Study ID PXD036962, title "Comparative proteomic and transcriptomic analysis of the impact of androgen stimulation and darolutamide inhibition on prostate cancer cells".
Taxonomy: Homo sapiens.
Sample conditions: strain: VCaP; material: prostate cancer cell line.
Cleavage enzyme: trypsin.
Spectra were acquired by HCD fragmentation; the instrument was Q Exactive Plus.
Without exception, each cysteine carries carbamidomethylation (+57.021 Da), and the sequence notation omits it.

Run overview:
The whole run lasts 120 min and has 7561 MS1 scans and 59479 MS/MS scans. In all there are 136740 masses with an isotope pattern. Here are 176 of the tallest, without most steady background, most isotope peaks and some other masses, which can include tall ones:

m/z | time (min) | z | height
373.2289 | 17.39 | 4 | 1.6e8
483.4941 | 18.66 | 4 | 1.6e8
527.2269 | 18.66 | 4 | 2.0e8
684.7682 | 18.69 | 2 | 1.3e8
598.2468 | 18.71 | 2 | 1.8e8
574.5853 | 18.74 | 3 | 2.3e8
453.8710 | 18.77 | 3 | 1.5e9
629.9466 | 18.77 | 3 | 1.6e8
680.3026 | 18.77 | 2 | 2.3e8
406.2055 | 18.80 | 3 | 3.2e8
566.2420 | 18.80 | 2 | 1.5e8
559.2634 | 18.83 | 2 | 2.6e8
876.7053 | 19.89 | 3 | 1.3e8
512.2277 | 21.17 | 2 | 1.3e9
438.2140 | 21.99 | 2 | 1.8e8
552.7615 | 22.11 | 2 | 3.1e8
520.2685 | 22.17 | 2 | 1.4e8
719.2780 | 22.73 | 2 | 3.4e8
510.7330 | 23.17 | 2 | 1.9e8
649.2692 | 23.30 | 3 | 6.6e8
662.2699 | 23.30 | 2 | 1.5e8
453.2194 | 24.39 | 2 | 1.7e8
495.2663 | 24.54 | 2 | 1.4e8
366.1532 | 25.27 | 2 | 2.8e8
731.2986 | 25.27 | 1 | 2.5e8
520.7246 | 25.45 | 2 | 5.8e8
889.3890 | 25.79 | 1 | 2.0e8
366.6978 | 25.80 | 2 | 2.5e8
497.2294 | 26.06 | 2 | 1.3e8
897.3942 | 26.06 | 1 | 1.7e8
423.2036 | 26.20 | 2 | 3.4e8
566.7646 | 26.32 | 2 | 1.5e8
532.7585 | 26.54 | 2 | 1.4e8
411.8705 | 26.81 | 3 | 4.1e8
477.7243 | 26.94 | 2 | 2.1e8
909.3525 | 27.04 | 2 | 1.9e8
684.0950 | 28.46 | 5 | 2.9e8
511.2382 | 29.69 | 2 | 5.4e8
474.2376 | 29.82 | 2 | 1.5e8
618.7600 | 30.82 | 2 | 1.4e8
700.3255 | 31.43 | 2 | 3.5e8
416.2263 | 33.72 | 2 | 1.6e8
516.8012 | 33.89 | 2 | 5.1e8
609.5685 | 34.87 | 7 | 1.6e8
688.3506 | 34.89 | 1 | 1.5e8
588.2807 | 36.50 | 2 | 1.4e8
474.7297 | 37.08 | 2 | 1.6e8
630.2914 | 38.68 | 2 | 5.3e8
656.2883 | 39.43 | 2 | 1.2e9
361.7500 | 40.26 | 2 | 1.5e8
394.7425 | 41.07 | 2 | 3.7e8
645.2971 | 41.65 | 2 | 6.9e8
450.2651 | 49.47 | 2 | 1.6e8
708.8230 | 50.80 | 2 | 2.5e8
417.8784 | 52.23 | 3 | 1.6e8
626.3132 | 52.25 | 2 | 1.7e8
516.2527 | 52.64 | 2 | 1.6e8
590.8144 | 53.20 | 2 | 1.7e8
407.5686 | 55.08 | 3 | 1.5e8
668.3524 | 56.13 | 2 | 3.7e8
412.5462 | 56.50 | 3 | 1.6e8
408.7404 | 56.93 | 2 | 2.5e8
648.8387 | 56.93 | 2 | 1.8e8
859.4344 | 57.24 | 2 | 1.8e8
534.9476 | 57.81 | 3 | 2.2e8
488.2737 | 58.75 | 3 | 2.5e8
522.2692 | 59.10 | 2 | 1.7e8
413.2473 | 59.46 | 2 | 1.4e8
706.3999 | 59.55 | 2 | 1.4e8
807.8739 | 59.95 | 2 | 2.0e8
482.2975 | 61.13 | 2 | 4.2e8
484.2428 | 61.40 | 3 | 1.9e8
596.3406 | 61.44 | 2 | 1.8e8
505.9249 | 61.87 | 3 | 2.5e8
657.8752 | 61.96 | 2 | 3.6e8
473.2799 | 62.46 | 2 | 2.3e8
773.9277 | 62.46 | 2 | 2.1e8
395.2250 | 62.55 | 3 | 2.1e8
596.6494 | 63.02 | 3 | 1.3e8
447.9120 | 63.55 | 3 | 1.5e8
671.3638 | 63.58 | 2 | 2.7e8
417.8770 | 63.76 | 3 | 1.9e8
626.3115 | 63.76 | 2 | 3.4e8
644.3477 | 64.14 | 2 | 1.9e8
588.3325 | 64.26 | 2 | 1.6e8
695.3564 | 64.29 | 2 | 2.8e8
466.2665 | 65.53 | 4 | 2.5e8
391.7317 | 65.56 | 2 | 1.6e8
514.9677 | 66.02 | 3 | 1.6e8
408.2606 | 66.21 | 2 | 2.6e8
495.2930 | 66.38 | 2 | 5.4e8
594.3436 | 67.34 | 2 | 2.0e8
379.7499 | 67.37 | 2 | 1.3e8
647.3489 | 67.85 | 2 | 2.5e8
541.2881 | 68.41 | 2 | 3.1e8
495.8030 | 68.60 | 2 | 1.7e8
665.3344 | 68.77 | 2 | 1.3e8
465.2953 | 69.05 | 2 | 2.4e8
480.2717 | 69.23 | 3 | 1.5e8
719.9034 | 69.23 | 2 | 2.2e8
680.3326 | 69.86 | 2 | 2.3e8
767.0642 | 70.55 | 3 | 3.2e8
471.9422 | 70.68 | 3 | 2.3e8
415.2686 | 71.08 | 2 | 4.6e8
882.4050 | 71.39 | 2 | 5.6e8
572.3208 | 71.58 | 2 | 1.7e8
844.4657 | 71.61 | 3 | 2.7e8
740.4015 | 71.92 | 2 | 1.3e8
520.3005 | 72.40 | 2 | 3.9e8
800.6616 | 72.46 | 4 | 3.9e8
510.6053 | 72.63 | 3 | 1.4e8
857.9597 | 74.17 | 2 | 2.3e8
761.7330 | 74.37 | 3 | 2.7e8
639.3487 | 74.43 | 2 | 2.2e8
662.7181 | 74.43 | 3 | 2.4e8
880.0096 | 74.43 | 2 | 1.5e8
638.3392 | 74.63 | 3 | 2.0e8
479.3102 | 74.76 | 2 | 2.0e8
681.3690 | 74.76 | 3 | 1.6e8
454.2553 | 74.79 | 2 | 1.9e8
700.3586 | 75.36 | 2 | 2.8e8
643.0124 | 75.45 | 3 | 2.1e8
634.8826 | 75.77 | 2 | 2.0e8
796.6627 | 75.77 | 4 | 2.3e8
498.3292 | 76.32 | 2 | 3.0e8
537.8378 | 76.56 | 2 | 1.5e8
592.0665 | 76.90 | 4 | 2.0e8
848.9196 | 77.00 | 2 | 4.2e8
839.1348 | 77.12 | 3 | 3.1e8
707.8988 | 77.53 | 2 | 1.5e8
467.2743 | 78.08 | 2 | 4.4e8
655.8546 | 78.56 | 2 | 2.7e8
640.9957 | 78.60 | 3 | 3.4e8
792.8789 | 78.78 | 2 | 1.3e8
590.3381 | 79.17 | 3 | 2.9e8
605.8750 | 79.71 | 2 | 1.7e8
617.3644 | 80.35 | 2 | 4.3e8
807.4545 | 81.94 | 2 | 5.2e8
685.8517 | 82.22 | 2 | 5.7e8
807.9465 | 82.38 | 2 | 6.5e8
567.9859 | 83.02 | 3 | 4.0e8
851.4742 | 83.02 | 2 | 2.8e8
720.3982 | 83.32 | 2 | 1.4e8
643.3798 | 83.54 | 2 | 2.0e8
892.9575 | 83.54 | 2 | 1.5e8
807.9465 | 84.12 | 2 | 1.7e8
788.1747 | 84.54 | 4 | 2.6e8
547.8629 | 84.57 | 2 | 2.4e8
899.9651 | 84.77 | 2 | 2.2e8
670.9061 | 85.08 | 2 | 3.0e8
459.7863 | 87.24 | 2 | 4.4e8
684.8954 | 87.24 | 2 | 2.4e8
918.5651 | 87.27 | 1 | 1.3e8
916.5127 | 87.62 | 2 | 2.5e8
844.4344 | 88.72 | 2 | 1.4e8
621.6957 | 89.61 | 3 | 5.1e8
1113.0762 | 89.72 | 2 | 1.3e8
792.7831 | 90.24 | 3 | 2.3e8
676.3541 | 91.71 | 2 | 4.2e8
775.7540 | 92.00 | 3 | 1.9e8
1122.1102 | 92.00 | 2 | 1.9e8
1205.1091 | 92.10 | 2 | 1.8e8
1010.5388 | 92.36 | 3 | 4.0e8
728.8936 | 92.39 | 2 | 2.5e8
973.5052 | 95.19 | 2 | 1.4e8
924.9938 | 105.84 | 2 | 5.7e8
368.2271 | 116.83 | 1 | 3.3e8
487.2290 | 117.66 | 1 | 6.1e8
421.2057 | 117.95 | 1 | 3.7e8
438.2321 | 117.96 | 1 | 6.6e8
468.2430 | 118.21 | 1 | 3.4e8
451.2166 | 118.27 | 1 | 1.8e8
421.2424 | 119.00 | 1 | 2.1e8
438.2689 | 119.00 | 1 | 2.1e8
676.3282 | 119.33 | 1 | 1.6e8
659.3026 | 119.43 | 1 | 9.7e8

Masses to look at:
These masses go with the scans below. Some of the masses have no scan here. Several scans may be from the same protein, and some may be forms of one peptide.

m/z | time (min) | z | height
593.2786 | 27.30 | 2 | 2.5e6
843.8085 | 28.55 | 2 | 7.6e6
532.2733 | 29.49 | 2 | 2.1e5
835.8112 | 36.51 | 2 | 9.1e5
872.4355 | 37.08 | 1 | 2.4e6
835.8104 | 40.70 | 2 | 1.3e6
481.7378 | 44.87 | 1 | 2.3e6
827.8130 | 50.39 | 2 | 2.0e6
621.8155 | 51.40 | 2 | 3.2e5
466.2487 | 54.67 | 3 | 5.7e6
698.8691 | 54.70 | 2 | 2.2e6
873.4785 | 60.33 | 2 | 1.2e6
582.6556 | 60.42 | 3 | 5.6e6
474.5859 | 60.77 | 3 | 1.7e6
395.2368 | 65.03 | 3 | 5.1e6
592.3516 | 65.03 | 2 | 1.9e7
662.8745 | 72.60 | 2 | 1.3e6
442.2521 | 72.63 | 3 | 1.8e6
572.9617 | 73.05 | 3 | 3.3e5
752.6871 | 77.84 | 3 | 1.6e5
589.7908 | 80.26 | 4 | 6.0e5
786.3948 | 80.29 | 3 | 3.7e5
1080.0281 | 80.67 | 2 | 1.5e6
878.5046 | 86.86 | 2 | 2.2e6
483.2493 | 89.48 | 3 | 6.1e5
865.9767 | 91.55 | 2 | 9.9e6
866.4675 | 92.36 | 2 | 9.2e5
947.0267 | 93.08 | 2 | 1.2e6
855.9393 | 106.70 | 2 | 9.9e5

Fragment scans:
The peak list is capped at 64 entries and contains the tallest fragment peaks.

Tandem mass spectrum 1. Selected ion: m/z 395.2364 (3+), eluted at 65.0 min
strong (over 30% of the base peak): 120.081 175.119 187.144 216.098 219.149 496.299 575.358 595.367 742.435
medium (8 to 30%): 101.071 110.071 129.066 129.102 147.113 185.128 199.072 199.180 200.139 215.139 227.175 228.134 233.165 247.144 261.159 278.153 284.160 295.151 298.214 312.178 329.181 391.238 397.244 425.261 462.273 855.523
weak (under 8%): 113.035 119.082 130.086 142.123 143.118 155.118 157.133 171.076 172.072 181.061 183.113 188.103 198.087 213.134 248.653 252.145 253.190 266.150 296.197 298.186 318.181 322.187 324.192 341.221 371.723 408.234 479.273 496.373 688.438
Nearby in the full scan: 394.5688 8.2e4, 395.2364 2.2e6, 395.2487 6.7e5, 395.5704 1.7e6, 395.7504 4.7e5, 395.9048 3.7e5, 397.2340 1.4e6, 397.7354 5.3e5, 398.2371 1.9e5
Peptide matches: {"TNIIFVAIHR": "high, 99%"}
From: Metalloreductase STEAP2 (STEAP2, Q8NFT2)
Fragment ions:
* 110.071 = Imm-H
* 120.081 = Imm-F
* 157.133 = internal-AI-CO
* 175.119 = y1
* 185.128 = internal-AI
* 188.103 = a2
* 198.087 = b2-H2O
* 199.072 = b2-NH3
* 199.180 = internal-II-CO
* 200.139 = internal-NI-CO
* 213.134 = y3^2
* 216.098 = b2
* 219.149 = internal-FV-CO
* 227.175 = internal-II
* 228.134 = internal-NI
* 233.165 = internal-IF-CO
* 247.144 = internal-FV
* 248.653 = y4^2
* 261.159 = internal-IF
* 295.151 = y2-NH3
* 298.186 = y5^2
* 312.178 = y2
* 318.181 = internal-FVA
* 322.187 = internal-AIH
* 329.181 = b3
* 341.221 = internal-NII
* 371.723 = y6^2
* 408.234 = y3-NH3
* 425.261 = y3
* 479.273 = y4-NH3
* 496.299 = y4
* 595.367 = y5
* 742.435 = y6
* 855.523 = y7

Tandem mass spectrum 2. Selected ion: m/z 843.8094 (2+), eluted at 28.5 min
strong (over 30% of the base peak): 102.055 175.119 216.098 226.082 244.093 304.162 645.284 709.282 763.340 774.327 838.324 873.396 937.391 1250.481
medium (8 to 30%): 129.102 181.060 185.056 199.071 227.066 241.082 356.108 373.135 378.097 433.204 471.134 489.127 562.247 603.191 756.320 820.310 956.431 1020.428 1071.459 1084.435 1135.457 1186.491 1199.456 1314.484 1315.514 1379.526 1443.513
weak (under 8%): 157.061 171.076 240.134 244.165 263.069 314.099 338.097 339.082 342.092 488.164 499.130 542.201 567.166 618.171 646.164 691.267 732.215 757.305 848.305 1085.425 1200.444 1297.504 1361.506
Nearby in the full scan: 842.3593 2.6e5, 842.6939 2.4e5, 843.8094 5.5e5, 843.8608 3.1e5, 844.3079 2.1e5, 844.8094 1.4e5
Peptide matches: {"NEEDDM[Oxidation]VEM[Oxidation]EEER": "high, 99%"}
From: Nucleobindin-2 (NUCB2, P80303)
Fragment ions:
* 102.055 = Imm-E
* 175.119 = y1
* 216.098 = a2
* 226.082 = b2-H2O
* 227.066 = b2-NH3
* 244.093 = b2
* 263.069 = internal-DM[Oxidation]
* 304.162 = y2
* 356.108 = b3-NH3
* 373.135 = b3
* 378.097 = internal-DDM[Oxidation]
* 433.204 = y3
* 471.134 = b4-NH3
* 488.164 = b4
* 562.247 = y4
* 603.191 = b5
* 645.284 = y5-CH4SO
* 691.267 = y5-H2O
* 709.282 = y5
* 732.215 = b6-H2O
* 774.327 = y6-CH4SO
* 820.310 = y6-H2O
* 838.324 = y6
* 873.396 = y7-CH4SO
* 937.391 = y7
* 1020.428 = y8-CH4SO
* 1084.435 = y8
* 1135.457 = y9-CH4SO
* 1199.456 = y9
* 1250.481 = y10-CH4SO
* 1314.484 = y10
* 1379.526 = y11-CH4SO
* 1443.513 = y11

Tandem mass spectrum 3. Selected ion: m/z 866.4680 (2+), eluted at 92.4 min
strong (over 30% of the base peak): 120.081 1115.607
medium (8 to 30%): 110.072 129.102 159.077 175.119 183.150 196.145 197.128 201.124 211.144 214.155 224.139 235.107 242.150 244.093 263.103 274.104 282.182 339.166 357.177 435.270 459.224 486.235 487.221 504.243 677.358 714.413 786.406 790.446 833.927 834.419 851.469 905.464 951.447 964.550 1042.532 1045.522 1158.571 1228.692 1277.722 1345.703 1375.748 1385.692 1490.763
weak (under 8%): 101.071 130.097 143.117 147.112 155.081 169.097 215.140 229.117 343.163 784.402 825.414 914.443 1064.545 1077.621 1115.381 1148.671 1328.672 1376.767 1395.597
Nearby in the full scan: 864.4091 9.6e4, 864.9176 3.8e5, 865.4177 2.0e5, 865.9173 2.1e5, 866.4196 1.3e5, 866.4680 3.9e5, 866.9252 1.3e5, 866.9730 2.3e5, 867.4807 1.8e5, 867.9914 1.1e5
Peptide matches: {"QLN[Deamidated]FIPIDLGSLSSAR": "high, 98%"}
From: Metalloreductase STEAP2 (STEAP2, Q8NFT2)
Fragment ions:
* 101.071 = a1
* 120.081 = Imm-F
* 159.077 = internal-SA
* 175.119 = y1
* 183.150 = internal-IP-CO
* 201.124 = internal-SL
* 211.144 = internal-IP
* 214.155 = a2
* 224.139 = b2-H2O
* 229.117 = internal-LN[Deamidated]
* 235.107 = internal-N[Deamidated]F-CO
* 242.150 = b2
* 263.103 = internal-N[Deamidated]F
* 339.166 = b3-H2O
* 357.177 = b3
* 486.235 = b4-H2O
* 487.221 = b4-NH3
* 504.243 = b4
* 677.358 = y7
* 790.446 = y8
* 905.464 = y9
* 1115.607 = y11
* 1228.692 = y12
* 1375.748 = y13

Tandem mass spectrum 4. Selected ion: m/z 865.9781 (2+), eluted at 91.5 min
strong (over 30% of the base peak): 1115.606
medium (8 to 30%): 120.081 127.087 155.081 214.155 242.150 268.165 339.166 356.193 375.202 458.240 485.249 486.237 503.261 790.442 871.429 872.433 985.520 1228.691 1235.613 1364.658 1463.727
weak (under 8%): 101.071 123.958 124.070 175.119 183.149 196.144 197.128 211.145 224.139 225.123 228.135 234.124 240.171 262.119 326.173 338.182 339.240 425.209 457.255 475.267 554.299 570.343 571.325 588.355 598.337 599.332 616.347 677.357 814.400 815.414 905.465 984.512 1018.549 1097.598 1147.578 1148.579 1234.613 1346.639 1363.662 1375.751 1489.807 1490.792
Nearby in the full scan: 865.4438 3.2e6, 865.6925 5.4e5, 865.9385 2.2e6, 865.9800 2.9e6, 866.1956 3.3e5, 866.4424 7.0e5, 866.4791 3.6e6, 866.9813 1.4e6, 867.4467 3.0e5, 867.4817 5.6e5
Compared with scan 3, the neutral mass is about 0.98 Da lighter. Shared peaks include that scan's b2, y1, y7, y8, y9, y11, y12 and y13. Moved by the same mass: that scan's b3 to 356.193, b4 to 503.261.
Peptide matches: {"QLNFIPIDLGSLSSAR": "high, 99%"}
From: Metalloreductase STEAP2 (STEAP2, Q8NFT2)
Fragment ions:
* 101.071 = a1
* 120.081 = Imm-F
* 175.119 = y1
* 183.149 = internal-IP-CO
* 211.145 = internal-IP
* 214.155 = a2
* 224.139 = b2-H2O
* 225.123 = b2-NH3
* 228.135 = internal-LN
* 234.124 = internal-NF-CO
* 242.150 = b2
* 262.119 = internal-NF
* 326.173 = internal-PID
* 338.182 = b3-H2O
* 339.166 = b3-NH3
* 356.193 = b3
* 375.202 = internal-LNF
* 475.267 = a4
* 485.249 = b4-H2O
* 486.237 = b4-NH3
* 503.261 = b4
* 598.337 = b5-H2O
* 616.347 = b5
* 677.357 = y7
* 790.442 = y8
* 905.465 = y9
* 1018.549 = y10
* 1097.598 = y11-H2O
* 1115.606 = y11
* 1228.691 = y12
* 1375.751 = y13
* 1489.807 = y14
Another precursor seems to contribute: GPIVESYIGFIESYR (2+, m/z 865.44): b2 155.081, b3 268.165, y7 871.429, y8 984.512, y9 1147.578, y10 1234.613

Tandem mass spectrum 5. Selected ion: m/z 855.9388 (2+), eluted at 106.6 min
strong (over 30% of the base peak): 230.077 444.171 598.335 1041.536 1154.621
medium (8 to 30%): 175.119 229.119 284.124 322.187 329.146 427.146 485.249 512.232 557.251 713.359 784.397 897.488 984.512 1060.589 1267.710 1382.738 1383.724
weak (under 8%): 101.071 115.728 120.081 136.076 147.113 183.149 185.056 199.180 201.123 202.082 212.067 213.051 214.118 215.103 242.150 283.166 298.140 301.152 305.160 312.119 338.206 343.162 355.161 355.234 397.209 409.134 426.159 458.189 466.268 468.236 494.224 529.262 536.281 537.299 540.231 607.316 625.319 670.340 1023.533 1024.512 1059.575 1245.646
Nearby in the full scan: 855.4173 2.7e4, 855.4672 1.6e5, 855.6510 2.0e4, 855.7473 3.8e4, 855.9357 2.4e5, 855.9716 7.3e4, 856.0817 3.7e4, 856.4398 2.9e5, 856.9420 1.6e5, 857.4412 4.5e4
Peptide matches: {"DNVDLLGSLADLYFR": "high, 99%"}
From: Anaphase-promoting complex subunit 7 (ANAPC7, Q9UJX3)
Fragment ions:
* 120.081 = Imm-F
* 136.076 = Imm-Y
* 175.119 = y1
* 201.123 = internal-SL
* 202.082 = a2
* 212.067 = b2-H2O
* 213.051 = b2-NH3
* 214.118 = internal-NV
* 215.103 = internal-VD
* 229.119 = internal-DL
* 230.077 = b2
* 301.152 = a3
* 305.160 = y2-NH3
* 312.119 = b3-NH3
* 322.187 = y2
* 329.146 = b3
* 426.159 = b4-H2O
* 427.146 = b4-NH3
* 444.171 = b4
* 485.249 = y3
* 529.262 = a5
* 540.231 = b5-NH3
* 557.251 = b5
* 598.335 = y4
* 670.340 = b6
* 713.359 = y5
* 784.397 = y6
* 897.488 = y7
* 984.512 = y8
* 1023.533 = y9-H2O
* 1024.512 = y9-NH3
* 1041.536 = y9
* 1154.621 = y10
* 1267.710 = y11
* 1382.738 = y12

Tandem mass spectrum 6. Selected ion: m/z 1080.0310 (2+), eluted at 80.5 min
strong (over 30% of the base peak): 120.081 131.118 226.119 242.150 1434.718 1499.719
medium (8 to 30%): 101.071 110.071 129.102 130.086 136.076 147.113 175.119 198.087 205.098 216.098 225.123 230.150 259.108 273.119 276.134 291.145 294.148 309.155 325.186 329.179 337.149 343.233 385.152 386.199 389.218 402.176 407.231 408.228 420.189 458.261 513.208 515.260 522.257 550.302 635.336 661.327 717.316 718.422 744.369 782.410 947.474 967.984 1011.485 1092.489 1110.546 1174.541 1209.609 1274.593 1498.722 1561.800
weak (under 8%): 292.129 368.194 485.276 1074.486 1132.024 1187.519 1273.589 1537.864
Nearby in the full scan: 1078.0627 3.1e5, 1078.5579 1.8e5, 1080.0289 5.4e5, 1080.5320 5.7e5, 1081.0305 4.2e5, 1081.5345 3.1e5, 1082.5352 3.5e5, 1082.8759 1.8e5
Peptide matches: {"LQFGSQPQVYNDFLDIM[Oxidation]K": "high, 99%"}
From: Paired amphipathic helix protein Sin3a (SIN3A, Q96ST3)
Fragment ions:
* 101.071 = Imm-Q
* 120.081 = Imm-F
* 129.102 = y1-H2O
* 130.086 = y1-NH3
* 136.076 = Imm-Y
* 147.113 = y1
* 225.123 = b2-NH3
* 230.150 = y2-CH4SO
* 242.150 = b2
* 273.119 = internal-GSQ
* 292.129 = internal-FGS
* 294.148 = y2
* 325.186 = internal-PQV
* 343.233 = y3-CH4SO
* 389.218 = b3
* 407.231 = y3
* 420.189 = internal-QFGS
* 458.261 = y4-CH4SO
* 515.260 = b5-H2O
* 522.257 = y4
* 635.336 = y5
* 661.327 = b6
* 717.316 = internal-PQVYND
* 782.410 = y6
* 1011.485 = y8
* 1110.546 = y9-CH4SO
* 1174.541 = y9
* 1209.609 = y10-CH4SO
* 1434.718 = y12-CH4SO
* 1498.722 = y12
* 1499.719 = y12 iso1

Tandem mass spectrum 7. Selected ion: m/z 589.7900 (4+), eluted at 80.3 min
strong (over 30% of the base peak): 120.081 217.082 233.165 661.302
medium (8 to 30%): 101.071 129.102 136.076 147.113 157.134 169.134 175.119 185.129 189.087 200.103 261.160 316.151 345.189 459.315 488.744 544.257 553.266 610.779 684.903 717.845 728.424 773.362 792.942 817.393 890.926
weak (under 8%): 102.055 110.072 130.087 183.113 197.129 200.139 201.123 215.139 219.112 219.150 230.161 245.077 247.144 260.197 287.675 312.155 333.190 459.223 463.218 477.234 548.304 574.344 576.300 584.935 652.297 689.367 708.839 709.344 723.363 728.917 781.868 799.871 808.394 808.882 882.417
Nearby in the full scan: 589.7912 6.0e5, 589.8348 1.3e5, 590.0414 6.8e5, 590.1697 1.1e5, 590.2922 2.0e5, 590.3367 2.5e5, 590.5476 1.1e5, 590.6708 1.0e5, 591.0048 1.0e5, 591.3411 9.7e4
Peptide matches: {"FLSEVFAQLTDEATDDDKRR": "high, 99%"}
From: Serine/threonine-protein phosphatase 4 regulatory subunit 3B (PPP4R3B, Q5MIZ7)
Fragment ions:
* 101.071 = Imm-Q
* 102.055 = Imm-E
* 120.081 = Imm-F
* 175.119 = y1
* 183.113 = internal-LS-H2O
* 189.087 = internal-SE-CO
* 197.129 = internal-LT-H2O
* 200.103 = internal-AQ
* 201.123 = internal-LS
* 215.139 = internal-LT
* 217.082 = internal-SE
* 219.112 = internal-FA
* 219.150 = internal-VF-CO
* 230.161 = y3^2
* 233.165 = a2
* 245.077 = internal-DE
* 247.144 = internal-VF
* 261.160 = b2
* 287.675 = y4^2
* 316.151 = internal-SEV
* 345.189 = y5^2
* 459.223 = b4-H2O
* 459.315 = y3
* 463.218 = internal-SEVF
* 477.234 = b4
* 488.744 = y8^2
* 544.257 = y9-H2O^2
* 548.304 = a5
* 553.266 = y9^2
* 574.344 = y4
* 576.300 = b5
* 610.779 = y10^2
* 652.297 = y11-H2O^2
* 661.302 = y11^2
* 689.367 = y5
* 708.839 = y12-H2O^2
* 709.344 = y12-H2O^2 iso1
* 717.845 = y12^2
* 773.362 = y13-NH3^2
* 781.868 = y13^2
* 808.394 = y14-H2O^2
* 808.882 = y14-NH3^2
* 817.393 = y14^2
* 882.417 = y15-NH3^2
* 890.926 = y15^2

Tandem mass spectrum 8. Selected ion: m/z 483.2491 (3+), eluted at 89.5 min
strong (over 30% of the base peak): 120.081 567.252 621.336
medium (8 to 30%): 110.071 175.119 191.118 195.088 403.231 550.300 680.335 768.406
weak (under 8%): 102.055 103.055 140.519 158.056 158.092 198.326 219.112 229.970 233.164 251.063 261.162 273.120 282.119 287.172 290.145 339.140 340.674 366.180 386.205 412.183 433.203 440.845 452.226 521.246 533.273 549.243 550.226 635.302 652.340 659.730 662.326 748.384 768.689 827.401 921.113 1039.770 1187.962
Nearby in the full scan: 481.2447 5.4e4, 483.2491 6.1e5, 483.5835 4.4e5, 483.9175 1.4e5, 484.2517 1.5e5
Peptide matches: {"HGSGLDLFAFIDR": "high, 99%"}
From: PAS domain-containing serine/threonine-protein kinase (PASK, Q96RG2)
Fragment ions:
* 110.071 = Imm-H
* 120.081 = Imm-F
* 158.092 = y1-NH3
* 175.119 = y1
* 191.118 = internal-FA-CO
* 195.088 = b2
* 219.112 = internal-FA
* 233.164 = internal-LF-CO
* 261.162 = internal-LF
* 273.120 = y2-NH3
* 282.119 = b3
* 290.145 = y2
* 339.140 = b4
* 340.674 = b7^2
* 366.180 = internal-FAF
* 386.205 = y3-NH3
* 403.231 = y3
* 452.226 = b5
* 533.273 = y4-NH3
* 549.243 = b6-H2O
* 550.300 = y4
* 567.252 = b6
* 621.336 = y5
* 652.340 = a7
* 662.326 = b7-H2O
* 680.335 = b7
* 768.406 = y6
* 827.401 = b8

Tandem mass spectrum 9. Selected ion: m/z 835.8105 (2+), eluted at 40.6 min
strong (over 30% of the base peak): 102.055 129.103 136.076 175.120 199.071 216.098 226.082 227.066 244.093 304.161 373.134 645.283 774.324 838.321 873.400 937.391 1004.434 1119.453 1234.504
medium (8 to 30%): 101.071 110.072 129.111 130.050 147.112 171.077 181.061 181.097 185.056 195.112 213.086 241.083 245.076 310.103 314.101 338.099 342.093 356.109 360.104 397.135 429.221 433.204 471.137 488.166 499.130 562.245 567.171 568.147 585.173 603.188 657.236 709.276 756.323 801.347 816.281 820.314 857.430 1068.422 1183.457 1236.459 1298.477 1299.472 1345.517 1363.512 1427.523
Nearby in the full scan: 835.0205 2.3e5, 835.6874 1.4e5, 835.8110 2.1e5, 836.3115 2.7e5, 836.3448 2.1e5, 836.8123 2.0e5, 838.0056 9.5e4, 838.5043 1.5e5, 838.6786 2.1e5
Against scan 2, the neutral mass is about 16.00 Da lighter. Recurring here: that scan's b5, y1, y2, y3, y4, y5, y6 and y7. Shifted by that mass: that scan's y8 to 1068.422, y9 to 1183.457, y10 to 1298.477, y11 to 1427.523.
Peptide matches: {"NEEDDMVEM[Oxidation]EEER": "high, 99%"}
From: Nucleobindin-2 (NUCB2, P80303)
Fragment ions:
* 102.055 = Imm-E
* 175.120 = y1
* 216.098 = a2
* 226.082 = b2-H2O
* 227.066 = b2-NH3
* 244.093 = b2
* 245.076 = internal-ED
* 304.161 = y2
* 342.093 = internal-EDD-H2O
* 356.109 = b3-NH3
* 360.104 = internal-EDD
* 373.134 = b3
* 433.204 = y3
* 471.137 = b4-NH3
* 488.166 = b4
* 562.245 = y4
* 585.173 = b5-H2O
* 603.188 = b5
* 645.283 = y5-CH4SO
* 709.276 = y5
* 774.324 = y6-CH4SO
* 820.314 = y6-H2O
* 838.321 = y6
* 937.391 = y7
* 1004.434 = y8-CH4SO
* 1068.422 = y8
* 1119.453 = y9-CH4SO
* 1183.457 = y9
* 1298.477 = y10
* 1299.472 = y10 iso1
* 1427.523 = y11

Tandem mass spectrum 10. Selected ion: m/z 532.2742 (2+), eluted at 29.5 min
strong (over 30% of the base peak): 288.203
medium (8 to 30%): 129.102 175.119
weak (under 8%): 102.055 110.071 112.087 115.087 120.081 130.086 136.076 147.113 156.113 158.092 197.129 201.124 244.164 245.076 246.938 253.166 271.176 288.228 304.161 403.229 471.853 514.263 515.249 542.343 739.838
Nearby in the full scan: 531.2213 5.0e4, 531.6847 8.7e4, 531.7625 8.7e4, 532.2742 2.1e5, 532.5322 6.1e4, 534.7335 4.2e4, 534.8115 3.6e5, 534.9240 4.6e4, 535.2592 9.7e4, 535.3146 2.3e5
Peptide matches: {"TLFSPDDLR": "very low, 35%"}
From: NACHT, LRR and PYD domains-containing protein 1 (NLRP1, Q9C000), if the peptide is right
Fragment ions:
* 112.087 = Imm-R-NH3
* 120.081 = Imm-F
* 158.092 = y1-NH3
* 175.119 = y1
* 197.129 = b2-H2O
* 271.176 = y2-NH3
* 288.203 = y2
* 403.229 = y3

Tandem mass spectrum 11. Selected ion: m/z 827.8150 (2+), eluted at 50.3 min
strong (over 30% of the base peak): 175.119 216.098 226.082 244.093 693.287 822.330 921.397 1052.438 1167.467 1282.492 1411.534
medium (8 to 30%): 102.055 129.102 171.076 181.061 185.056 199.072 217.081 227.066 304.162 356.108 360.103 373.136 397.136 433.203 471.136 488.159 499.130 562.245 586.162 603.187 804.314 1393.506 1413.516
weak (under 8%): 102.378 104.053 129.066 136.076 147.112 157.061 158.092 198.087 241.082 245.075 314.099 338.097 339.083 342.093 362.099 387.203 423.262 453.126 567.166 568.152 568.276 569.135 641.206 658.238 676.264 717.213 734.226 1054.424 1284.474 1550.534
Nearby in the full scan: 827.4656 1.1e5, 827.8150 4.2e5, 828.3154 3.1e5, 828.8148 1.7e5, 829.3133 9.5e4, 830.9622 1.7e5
Relative to scan 9, this peptide measures about 15.99 Da lighter. Recurring here: scan 9's b2, b3, b4, b5, y1, y2, y3 and y4. Shifted by that mass: scan 9's y5 to 693.287, y6 to 822.330, y7 to 921.397, y8 to 1052.438, y9 to 1167.467.
Peptide matches: {"NEEDDMVEMEEER": "high, 99%"}
From: Nucleobindin-2 (NUCB2, P80303)
Fragment ions:
* 102.055 = Imm-E
* 104.053 = Imm-M
* 158.092 = y1-NH3
* 175.119 = y1
* 216.098 = a2
* 217.081 = internal-ED-CO
* 226.082 = b2-H2O
* 227.066 = b2-NH3
* 244.093 = b2
* 245.075 = internal-ED
* 304.162 = y2
* 342.093 = internal-EDD-H2O
* 356.108 = b3-NH3
* 360.103 = internal-EDD
* 362.099 = internal-DDM
* 373.136 = b3
* 433.203 = y3
* 471.136 = b4-NH3
* 488.159 = b4
* 562.245 = y4
* 586.162 = b5-NH3
* 603.187 = b5
* 676.264 = y5-NH3
* 693.287 = y5
* 734.226 = b6
* 804.314 = y6-H2O
* 822.330 = y6
* 921.397 = y7
* 1052.438 = y8
* 1167.467 = y9
* 1282.492 = y10
* 1411.534 = y11

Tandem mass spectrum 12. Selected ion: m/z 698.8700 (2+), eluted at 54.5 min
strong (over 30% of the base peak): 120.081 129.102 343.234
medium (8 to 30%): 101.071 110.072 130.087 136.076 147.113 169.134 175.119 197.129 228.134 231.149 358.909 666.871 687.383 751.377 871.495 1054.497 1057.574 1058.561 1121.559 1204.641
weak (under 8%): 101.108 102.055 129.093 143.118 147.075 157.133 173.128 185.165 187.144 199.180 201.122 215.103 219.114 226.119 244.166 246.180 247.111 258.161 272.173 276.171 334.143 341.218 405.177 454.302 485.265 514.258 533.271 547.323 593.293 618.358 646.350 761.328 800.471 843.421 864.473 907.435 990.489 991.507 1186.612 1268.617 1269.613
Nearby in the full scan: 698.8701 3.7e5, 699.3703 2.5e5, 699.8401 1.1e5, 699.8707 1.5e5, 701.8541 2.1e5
Peptide matches: {"KFGEAIGM[Oxidation]GFPVK": "high, 99%"}
From: General transcription factor II-I (GTF2I, P78347)
Fragment ions:
* 101.108 = a1
* 102.055 = Imm-E
* 120.081 = Imm-F
* 129.102 = y1-H2O
* 130.087 = y1-NH3
* 147.113 = y1
* 246.180 = y2
* 258.161 = b2-H2O
* 276.171 = b2
* 343.234 = y3
* 405.177 = internal-FGEA
* 533.271 = b5
* 547.323 = y5
* 618.358 = a6
* 646.350 = b6
* 666.871 = p-CH4SO^2
* 687.383 = y7-CH4SO
* 751.377 = y7
* 864.473 = y8
* 907.435 = b9
* 1054.497 = b10
* 1121.559 = y11
* 1204.641 = y12-CH4SO
* 1268.617 = y12
* 1269.613 = y12 iso1

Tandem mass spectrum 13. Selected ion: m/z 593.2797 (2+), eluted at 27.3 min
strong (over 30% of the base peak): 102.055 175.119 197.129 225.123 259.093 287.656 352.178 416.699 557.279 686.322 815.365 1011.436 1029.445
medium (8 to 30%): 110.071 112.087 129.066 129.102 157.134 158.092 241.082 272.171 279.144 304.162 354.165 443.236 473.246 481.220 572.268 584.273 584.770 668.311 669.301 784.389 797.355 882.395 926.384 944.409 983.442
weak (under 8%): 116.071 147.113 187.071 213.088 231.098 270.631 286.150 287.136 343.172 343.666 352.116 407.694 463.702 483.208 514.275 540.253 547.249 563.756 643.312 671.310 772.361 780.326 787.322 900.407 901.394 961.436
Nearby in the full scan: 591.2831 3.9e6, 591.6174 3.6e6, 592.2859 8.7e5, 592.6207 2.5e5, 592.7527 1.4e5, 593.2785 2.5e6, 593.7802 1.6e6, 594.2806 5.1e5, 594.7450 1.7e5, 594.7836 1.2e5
Peptide matches: {"[Gln->pyro-Glu]-QIEEENRER": "high, 99%"}
From: Paired amphipathic helix protein Sin3a (SIN3A, Q96ST3)
Fragment ions:
* 102.055 = Imm-E
* 112.087 = Imm-R-NH3
* 158.092 = y1-NH3
* 175.119 = y1
* 197.129 = a2
* 225.123 = b2
* 231.098 = internal-EE-CO
* 241.082 = internal-EE-H2O
* 259.093 = internal-EE
* 279.144 = y4-NH3^2
* 286.150 = y2-H2O
* 287.136 = y2-NH3
* 287.656 = y4^2
* 304.162 = y2
* 343.172 = y5-H2O^2
* 343.666 = y5-NH3^2
* 352.178 = y5^2
* 354.165 = b3
* 407.694 = y6-H2O^2
* 416.699 = y6^2
* 443.236 = y3-NH3
* 481.220 = y7^2
* 483.208 = b4
* 557.279 = y4-NH3
* 584.273 = p-H2O^2
* 584.770 = p-NH3^2
* 686.322 = y5-NH3
* 815.365 = y6-NH3
* 882.395 = b7
* 944.409 = y7-NH3
* 961.436 = y7
* 983.442 = a8
* 1011.436 = b8

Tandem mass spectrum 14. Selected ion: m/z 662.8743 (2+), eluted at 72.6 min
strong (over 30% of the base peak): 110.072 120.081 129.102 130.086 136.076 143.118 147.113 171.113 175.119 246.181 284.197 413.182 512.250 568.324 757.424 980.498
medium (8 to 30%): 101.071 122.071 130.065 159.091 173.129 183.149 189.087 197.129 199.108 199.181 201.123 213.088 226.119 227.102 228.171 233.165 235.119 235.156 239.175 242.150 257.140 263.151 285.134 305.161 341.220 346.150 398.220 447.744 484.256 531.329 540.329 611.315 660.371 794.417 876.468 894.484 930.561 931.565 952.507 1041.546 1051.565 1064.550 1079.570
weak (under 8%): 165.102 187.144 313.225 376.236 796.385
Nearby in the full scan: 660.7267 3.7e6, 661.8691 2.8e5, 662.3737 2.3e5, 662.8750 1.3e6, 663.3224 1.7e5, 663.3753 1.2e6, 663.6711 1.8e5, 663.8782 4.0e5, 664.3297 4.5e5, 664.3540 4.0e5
Peptide matches: {"GLLFHPEWVVK": "high, 99%"}
From: Transportin-2 (TNPO2, O14787)
Fragment ions:
* 110.072 = Imm-H
* 120.081 = Imm-F
* 129.102 = y1-H2O
* 130.086 = y1-NH3
* 143.118 = a2
* 147.113 = y1
* 159.091 = Imm-W
* 171.113 = b2
* 199.108 = internal-PE-CO
* 227.102 = internal-PE
* 228.171 = y2-H2O
* 235.119 = internal-HP
* 246.181 = y2
* 257.140 = internal-FH-CO
* 284.197 = b3
* 285.134 = internal-FH
* 398.220 = internal-LFH
* 413.182 = internal-PEW
* 447.744 = y7^2
* 512.250 = internal-PEWV
* 531.329 = y4
* 540.329 = a5
* 568.324 = b5
* 611.315 = internal-PEWVV
* 660.371 = y5
* 757.424 = y6
* 794.417 = b7
* 876.468 = y7-H2O
* 894.484 = y7
* 952.507 = a8
* 980.498 = b8
* 1041.546 = y8
* 1051.565 = a9
* 1079.570 = b9

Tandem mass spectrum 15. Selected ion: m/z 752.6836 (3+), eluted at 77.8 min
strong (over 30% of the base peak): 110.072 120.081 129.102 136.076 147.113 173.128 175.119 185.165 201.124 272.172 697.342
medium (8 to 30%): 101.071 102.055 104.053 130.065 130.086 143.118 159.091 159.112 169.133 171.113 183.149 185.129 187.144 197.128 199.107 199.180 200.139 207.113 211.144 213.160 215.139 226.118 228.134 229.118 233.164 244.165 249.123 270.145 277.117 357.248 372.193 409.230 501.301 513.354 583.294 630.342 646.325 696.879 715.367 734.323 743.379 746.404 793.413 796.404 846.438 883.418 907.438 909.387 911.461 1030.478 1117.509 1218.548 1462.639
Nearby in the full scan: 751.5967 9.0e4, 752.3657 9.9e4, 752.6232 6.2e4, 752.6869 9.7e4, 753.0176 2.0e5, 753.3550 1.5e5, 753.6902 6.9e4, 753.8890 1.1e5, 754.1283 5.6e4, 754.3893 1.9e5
Peptide matches: {"VLGTFEFDETSFWNSSHPR": "high, 99%"}
From: Kelch domain-containing protein 2 (KLHDC2, Q9Y2U9)
Fragment ions:
* 102.055 = Imm-E
* 110.072 = Imm-H
* 120.081 = Imm-F
* 159.091 = Imm-W
* 175.119 = y1
* 185.165 = a2
* 213.160 = b2
* 272.172 = y2
* 409.230 = y3
* 583.294 = y5
* 697.342 = y6
* 883.418 = y7
* 1030.478 = y8
* 1117.509 = y9
* 1218.548 = y10
* 1462.639 = y12

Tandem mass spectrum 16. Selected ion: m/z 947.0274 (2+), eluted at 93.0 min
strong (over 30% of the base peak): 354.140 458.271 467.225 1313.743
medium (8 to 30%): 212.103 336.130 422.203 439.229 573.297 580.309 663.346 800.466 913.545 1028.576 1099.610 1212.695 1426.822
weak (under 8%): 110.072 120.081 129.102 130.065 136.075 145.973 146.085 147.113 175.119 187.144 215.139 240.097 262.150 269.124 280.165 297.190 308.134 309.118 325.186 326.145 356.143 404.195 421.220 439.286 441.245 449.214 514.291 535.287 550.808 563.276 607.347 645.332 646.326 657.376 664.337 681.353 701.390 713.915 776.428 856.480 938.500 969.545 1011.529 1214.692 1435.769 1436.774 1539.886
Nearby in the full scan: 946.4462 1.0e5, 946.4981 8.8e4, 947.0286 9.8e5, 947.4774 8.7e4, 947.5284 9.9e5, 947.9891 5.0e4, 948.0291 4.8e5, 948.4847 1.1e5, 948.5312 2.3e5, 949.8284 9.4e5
Peptide matches: {"[Formyl]-GGPNIITLADIVKDPVSR": "fairly high, 85%"}
From: Casein kinase II subunit alpha (CSNK2A1, P68400) (or a close relative)
Fragment ions:
* 175.119 = y1
* 187.144 = internal-IT-CO
* 212.103 = a3
* 215.139 = internal-IT
* 240.097 = b3
* 262.150 = y2
* 269.124 = internal-GPN
* 325.186 = internal-PNI
* 326.145 = a4
* 336.130 = b4-H2O
* 354.140 = b4
* 439.229 = a5
* 441.245 = y4-NH3
* 449.214 = b5-H2O
* 458.271 = y4
* 467.225 = b5
* 563.276 = b6-NH3
* 573.297 = y5
* 580.309 = b6
* 657.376 = y12^2
* 663.346 = b7-H2O
* 664.337 = b7-NH3
* 681.353 = b7
* 701.390 = y6
* 713.915 = y13^2
* 776.428 = b8-H2O
* 800.466 = y7
* 913.545 = y8
* 938.500 = p-NH3^2
* 1028.576 = y9
* 1099.610 = y10
* 1212.695 = y11
* 1313.743 = y12
* 1426.822 = y13
* 1435.769 = b14
* 1436.774 = b14 iso1

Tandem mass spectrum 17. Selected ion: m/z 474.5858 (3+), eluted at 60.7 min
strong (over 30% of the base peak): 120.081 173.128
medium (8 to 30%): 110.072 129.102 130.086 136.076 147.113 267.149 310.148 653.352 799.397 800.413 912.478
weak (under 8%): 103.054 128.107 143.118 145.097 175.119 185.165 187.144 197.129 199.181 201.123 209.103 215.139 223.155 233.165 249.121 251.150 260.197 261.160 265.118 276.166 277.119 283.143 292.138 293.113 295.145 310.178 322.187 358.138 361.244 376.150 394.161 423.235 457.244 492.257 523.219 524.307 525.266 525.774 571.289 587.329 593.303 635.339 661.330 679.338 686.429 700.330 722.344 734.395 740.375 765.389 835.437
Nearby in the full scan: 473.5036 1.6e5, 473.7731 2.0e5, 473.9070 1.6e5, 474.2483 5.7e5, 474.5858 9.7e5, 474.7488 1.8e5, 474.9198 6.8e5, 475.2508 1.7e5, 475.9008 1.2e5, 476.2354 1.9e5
Peptide matches: {"SLTAHIVENFYK": "high, 99%"}
From: Serine/threonine-protein phosphatase 4 regulatory subunit 3B (PPP4R3B, Q5MIZ7)
Fragment ions:
* 110.072 = Imm-H
* 120.081 = Imm-F
* 129.102 = y1-H2O
* 130.086 = y1-NH3
* 136.076 = Imm-Y
* 147.113 = y1
* 173.128 = a2
* 187.144 = internal-LT-CO
* 197.129 = internal-LT-H2O
* 201.123 = b2
* 209.103 = internal-AH
* 215.139 = internal-LT
* 223.155 = internal-HI-CO
* 251.150 = internal-HI
* 310.178 = y2
* 322.187 = internal-AHI
* 423.235 = internal-LTAH
* 457.244 = y3
* 492.257 = b5-H2O
* 571.289 = y4
* 700.330 = y5
* 799.397 = y6
* 912.478 = y7

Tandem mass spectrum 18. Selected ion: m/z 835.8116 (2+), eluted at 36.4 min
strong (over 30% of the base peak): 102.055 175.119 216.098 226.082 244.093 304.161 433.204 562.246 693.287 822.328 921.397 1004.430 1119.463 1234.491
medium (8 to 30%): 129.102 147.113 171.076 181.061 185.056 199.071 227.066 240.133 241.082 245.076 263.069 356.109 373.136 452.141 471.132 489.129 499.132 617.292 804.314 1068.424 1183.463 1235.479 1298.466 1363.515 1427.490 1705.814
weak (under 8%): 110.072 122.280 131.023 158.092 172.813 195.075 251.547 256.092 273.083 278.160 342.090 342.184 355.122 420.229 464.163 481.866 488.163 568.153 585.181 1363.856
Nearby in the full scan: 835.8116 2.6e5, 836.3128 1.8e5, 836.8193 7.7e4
Same precursor as scan 9, but 4 min earlier. A modification may sit on another residue here, which would move the fragments between the two sites. Shared peaks include that scan's b3, b4, y1, y2, y3, y4, y8 and y9.
Peptide matches: {"NEEDDM[Oxidation]VEMEEER": "high, 98%"}
From: Nucleobindin-2 (NUCB2, P80303)
Fragment ions:
* 102.055 = Imm-E
* 158.092 = y1-NH3
* 175.119 = y1
* 216.098 = a2
* 226.082 = b2-H2O
* 227.066 = b2-NH3
* 244.093 = b2
* 245.076 = internal-ED
* 263.069 = internal-DM[Oxidation]
* 304.161 = y2
* 355.122 = b3-H2O
* 356.109 = b3-NH3
* 373.136 = b3
* 433.204 = y3
* 471.132 = b4-NH3
* 488.163 = b4
* 562.246 = y4
* 585.181 = b5-H2O
* 693.287 = y5
* 804.314 = y6-H2O
* 822.328 = y6
* 921.397 = y7
* 1004.430 = y8-CH4SO
* 1068.424 = y8
* 1119.463 = y9-CH4SO
* 1183.463 = y9
* 1234.491 = y10-CH4SO

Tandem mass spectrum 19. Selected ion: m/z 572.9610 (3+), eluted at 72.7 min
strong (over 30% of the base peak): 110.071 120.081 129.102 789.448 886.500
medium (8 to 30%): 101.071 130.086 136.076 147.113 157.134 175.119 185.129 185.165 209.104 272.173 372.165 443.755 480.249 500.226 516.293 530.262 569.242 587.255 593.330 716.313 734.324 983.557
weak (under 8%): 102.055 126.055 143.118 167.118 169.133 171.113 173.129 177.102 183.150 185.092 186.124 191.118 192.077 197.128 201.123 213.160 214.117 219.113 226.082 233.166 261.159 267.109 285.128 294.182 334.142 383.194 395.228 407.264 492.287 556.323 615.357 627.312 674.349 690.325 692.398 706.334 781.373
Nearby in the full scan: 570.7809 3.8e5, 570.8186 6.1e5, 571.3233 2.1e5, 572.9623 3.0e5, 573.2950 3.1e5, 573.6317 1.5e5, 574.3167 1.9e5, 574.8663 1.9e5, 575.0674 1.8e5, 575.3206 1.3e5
Peptide matches: {"AHYQSFPPPVADFIK": "high, 99%"}
From: Transportin-2 (TNPO2, O14787)
Fragment ions:
* 101.071 = Imm-Q
* 110.071 = Imm-H
* 120.081 = Imm-F
* 129.102 = y1-H2O
* 130.086 = y1-NH3
* 136.076 = Imm-Y
* 143.118 = internal-VA-CO
* 147.113 = y1
* 169.133 = internal-PV-CO
* 171.113 = internal-VA
* 197.128 = internal-PV
* 209.104 = b2
* 233.166 = internal-FI-CO
* 261.159 = internal-FI
* 285.128 = b5-H2O^2
* 294.182 = internal-PPV
* 334.142 = internal-ADF
* 372.165 = b3
* 383.194 = internal-PVAD
* 395.228 = y7^2
* 407.264 = y3
* 443.755 = y8^2
* 492.287 = y9^2
* 500.226 = b4
* 530.262 = internal-PVADF
* 569.242 = b5-H2O
* 587.255 = b5
* 593.330 = y5
* 627.312 = internal-PPVADF
* 692.398 = y6
* 706.334 = a6
* 716.313 = b6-H2O
* 734.324 = b6
* 789.448 = y7
* 886.500 = y8
* 983.557 = y9

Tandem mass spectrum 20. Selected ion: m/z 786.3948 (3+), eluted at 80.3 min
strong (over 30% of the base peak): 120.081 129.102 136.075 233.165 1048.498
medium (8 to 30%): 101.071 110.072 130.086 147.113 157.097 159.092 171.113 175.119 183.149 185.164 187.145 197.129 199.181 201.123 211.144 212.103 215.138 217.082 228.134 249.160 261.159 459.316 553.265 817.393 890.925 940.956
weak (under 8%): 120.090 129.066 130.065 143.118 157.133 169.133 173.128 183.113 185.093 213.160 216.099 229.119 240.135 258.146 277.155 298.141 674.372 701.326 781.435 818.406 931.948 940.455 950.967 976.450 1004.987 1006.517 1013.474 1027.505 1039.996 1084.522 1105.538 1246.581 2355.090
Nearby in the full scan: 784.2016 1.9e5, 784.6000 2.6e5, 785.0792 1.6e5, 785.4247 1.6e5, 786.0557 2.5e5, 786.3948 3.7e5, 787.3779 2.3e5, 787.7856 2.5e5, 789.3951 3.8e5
Peptide matches: {"FLSEVFAQLTDEATDDDKRR as its M+1 isotope": "fairly high, 90%"}
From: Serine/threonine-protein phosphatase 4 regulatory subunit 3B (PPP4R3B, Q5MIZ7)
Fragment ions:
* 101.071 = Imm-Q
* 120.081 = Imm-F
* 175.119 = y1
* 233.165 = a2
* 261.159 = b2
* 459.316 = y3
* 553.265 = y9^2
* 817.393 = y14^2
* 890.925 = y15^2
* 931.948 = y16-NH3^2
* 940.455 = y16^2
* 940.956 = y16^2 iso1
* 1004.987 = y17^2
* 1013.474 = b18^2
* 1039.996 = y18-NH3^2
* 1048.498 = y18^2
* 1105.538 = y9

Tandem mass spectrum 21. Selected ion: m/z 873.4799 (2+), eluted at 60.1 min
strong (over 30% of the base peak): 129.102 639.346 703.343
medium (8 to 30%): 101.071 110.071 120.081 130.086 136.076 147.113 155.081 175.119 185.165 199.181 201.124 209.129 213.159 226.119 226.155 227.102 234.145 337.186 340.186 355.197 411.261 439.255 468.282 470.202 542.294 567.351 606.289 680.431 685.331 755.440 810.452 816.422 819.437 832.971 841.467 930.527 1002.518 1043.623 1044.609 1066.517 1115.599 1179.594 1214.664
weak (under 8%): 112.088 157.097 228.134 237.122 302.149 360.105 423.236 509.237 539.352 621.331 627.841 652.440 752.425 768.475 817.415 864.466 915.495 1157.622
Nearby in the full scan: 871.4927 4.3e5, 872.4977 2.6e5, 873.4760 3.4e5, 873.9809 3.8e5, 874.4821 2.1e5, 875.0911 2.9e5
Peptide matches: {"KPELVISYLPPGM[Oxidation]ASK": "high, 98%"}
From: General transcription factor II-I (GTF2I, P78347)
Fragment ions:
* 129.102 = y1-H2O
* 130.086 = y1-NH3
* 136.076 = Imm-Y
* 147.113 = y1
* 155.081 = internal-PG
* 185.165 = internal-LV-CO
* 201.124 = internal-IS
* 209.129 = b2-NH3
* 213.159 = internal-LV
* 226.155 = b2
* 227.102 = internal-PE
* 234.145 = y2
* 337.186 = b3-H2O
* 340.186 = internal-PEL
* 355.197 = b3
* 439.255 = internal-PELV
* 468.282 = b4
* 509.237 = y5
* 539.352 = a5
* 542.294 = y6-CH4SO
* 567.351 = b5
* 606.289 = y6
* 639.346 = y7-CH4SO
* 652.440 = a6
* 680.431 = b6
* 685.331 = y7-H2O
* 703.343 = y7
* 752.425 = y8-CH4SO
* 816.422 = y8
* 864.466 = p-H2O^2
* 915.495 = y9-CH4SO
* 930.527 = b8
* 1002.518 = y10-CH4SO
* 1043.623 = b9
* 1066.517 = y10
* 1179.594 = y11

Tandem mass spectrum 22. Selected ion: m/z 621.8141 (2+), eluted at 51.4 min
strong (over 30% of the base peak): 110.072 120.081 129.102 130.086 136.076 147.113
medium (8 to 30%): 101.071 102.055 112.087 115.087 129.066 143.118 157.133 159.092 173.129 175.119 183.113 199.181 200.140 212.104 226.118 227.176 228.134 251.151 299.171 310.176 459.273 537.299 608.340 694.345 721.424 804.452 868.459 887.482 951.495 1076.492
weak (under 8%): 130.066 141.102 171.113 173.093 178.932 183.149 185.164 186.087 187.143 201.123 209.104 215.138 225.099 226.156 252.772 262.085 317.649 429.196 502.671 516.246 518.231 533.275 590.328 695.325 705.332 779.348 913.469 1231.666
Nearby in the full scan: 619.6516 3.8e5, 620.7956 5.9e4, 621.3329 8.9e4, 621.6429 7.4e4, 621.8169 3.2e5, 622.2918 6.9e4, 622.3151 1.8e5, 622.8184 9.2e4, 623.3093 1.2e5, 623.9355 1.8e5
Peptide matches: {"INM[Oxidation]M[Oxidation]LANLYK": "high, 99%"}
From: Anaphase-promoting complex subunit 7 (ANAPC7, Q9UJX3)
Fragment ions:
* 129.102 = y1-H2O
* 130.086 = y1-NH3
* 136.076 = Imm-Y
* 147.113 = y1
* 200.140 = a2
* 228.134 = b2
* 299.171 = internal-LAN
* 310.176 = y2
* 537.299 = y4
* 608.340 = y5
* 721.424 = y6
* 868.459 = y7
* 951.495 = y8-CH4SO

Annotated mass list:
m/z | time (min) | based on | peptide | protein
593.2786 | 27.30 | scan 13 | [Gln->pyro-Glu]-QIEEENRER | SIN3A
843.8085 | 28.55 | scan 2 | NEEDDM[Oxidation]VEM[Oxidation]EEER | NUCB2
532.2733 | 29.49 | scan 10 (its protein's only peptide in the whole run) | TLFSPDDLR (only a guess) | NLRP1, if the peptide is right (rests on one peptide)
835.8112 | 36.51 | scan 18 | NEEDDM[Oxidation]VEMEEER | NUCB2
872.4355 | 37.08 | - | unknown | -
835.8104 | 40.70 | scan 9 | NEEDDMVEM[Oxidation]EEER | NUCB2
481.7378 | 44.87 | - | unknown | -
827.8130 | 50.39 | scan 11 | NEEDDMVEMEEER | NUCB2
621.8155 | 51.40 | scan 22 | INM[Oxidation]M[Oxidation]LANLYK | ANAPC7
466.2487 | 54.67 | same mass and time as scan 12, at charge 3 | KFGEAIGM[Oxidation]GFPVK | GTF2I
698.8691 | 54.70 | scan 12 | KFGEAIGM[Oxidation]GFPVK | GTF2I
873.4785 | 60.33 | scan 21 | KPELVISYLPPGM[Oxidation]ASK | GTF2I
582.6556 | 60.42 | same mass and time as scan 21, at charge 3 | KPELVISYLPPGM[Oxidation]ASK | GTF2I
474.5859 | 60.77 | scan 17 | SLTAHIVENFYK | PPP4R3B
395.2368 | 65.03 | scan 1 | TNIIFVAIHR | STEAP2
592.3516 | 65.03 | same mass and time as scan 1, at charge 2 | TNIIFVAIHR | STEAP2
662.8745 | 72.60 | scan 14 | GLLFHPEWVVK | TNPO2
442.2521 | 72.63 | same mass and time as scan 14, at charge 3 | GLLFHPEWVVK | TNPO2
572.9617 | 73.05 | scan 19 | AHYQSFPPPVADFIK | TNPO2
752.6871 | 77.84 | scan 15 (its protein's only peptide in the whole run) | VLGTFEFDETSFWNSSHPR | KLHDC2 (rests on one peptide)
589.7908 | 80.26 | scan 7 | FLSEVFAQLTDEATDDDKRR | PPP4R3B
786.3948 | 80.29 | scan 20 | FLSEVFAQLTDEATDDDKRR as its M+1 isotope | PPP4R3B
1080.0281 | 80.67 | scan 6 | LQFGSQPQVYNDFLDIM[Oxidation]K | SIN3A
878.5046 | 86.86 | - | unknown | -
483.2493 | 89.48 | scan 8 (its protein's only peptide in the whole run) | HGSGLDLFAFIDR | PASK (rests on one peptide)
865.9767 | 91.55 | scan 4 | QLNFIPIDLGSLSSAR | STEAP2
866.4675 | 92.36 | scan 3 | QLN[Deamidated]FIPIDLGSLSSAR | STEAP2
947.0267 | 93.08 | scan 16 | [Formyl]-GGPNIITLADIVKDPVSR | CSNK2A1 (or a close relative)
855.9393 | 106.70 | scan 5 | DNVDLLGSLADLYFR | ANAPC7

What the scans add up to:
- Scans 1, 3 and 4: 2 peptides of Metalloreductase STEAP2 (STEAP2, Q8NFT2). These scans cover residues 86-95 and 184-199 of its 490 residues.
- Scans 5 and 22: 2 peptides of Anaphase-promoting complex subunit 7 (ANAPC7, Q9UJX3). These scans cover residues 137-146 and 235-249 of its 565 residues.
- Scans 6 and 13: 2 peptides of Paired amphipathic helix protein Sin3a (SIN3A, Q96ST3). These scans cover residues 135-152 and 916-924 of its 1273 residues.
- Scans 7, 17 and 20: 2 peptides of Serine/threonine-protein phosphatase 4 regulatory subunit 3B (PPP4R3B, Q5MIZ7). These scans cover residues 312-331 and 650-661 of its 849 residues.
- Scans 12 and 21: 2 peptides of General transcription factor II-I (GTF2I, P78347). These scans cover residues 645-660 and 879-891 of its 998 residues.
- Scans 14 and 19: 2 peptides of Transportin-2 (TNPO2, O14787). These scans cover residues 76-90 and 401-411 of its 897 residues.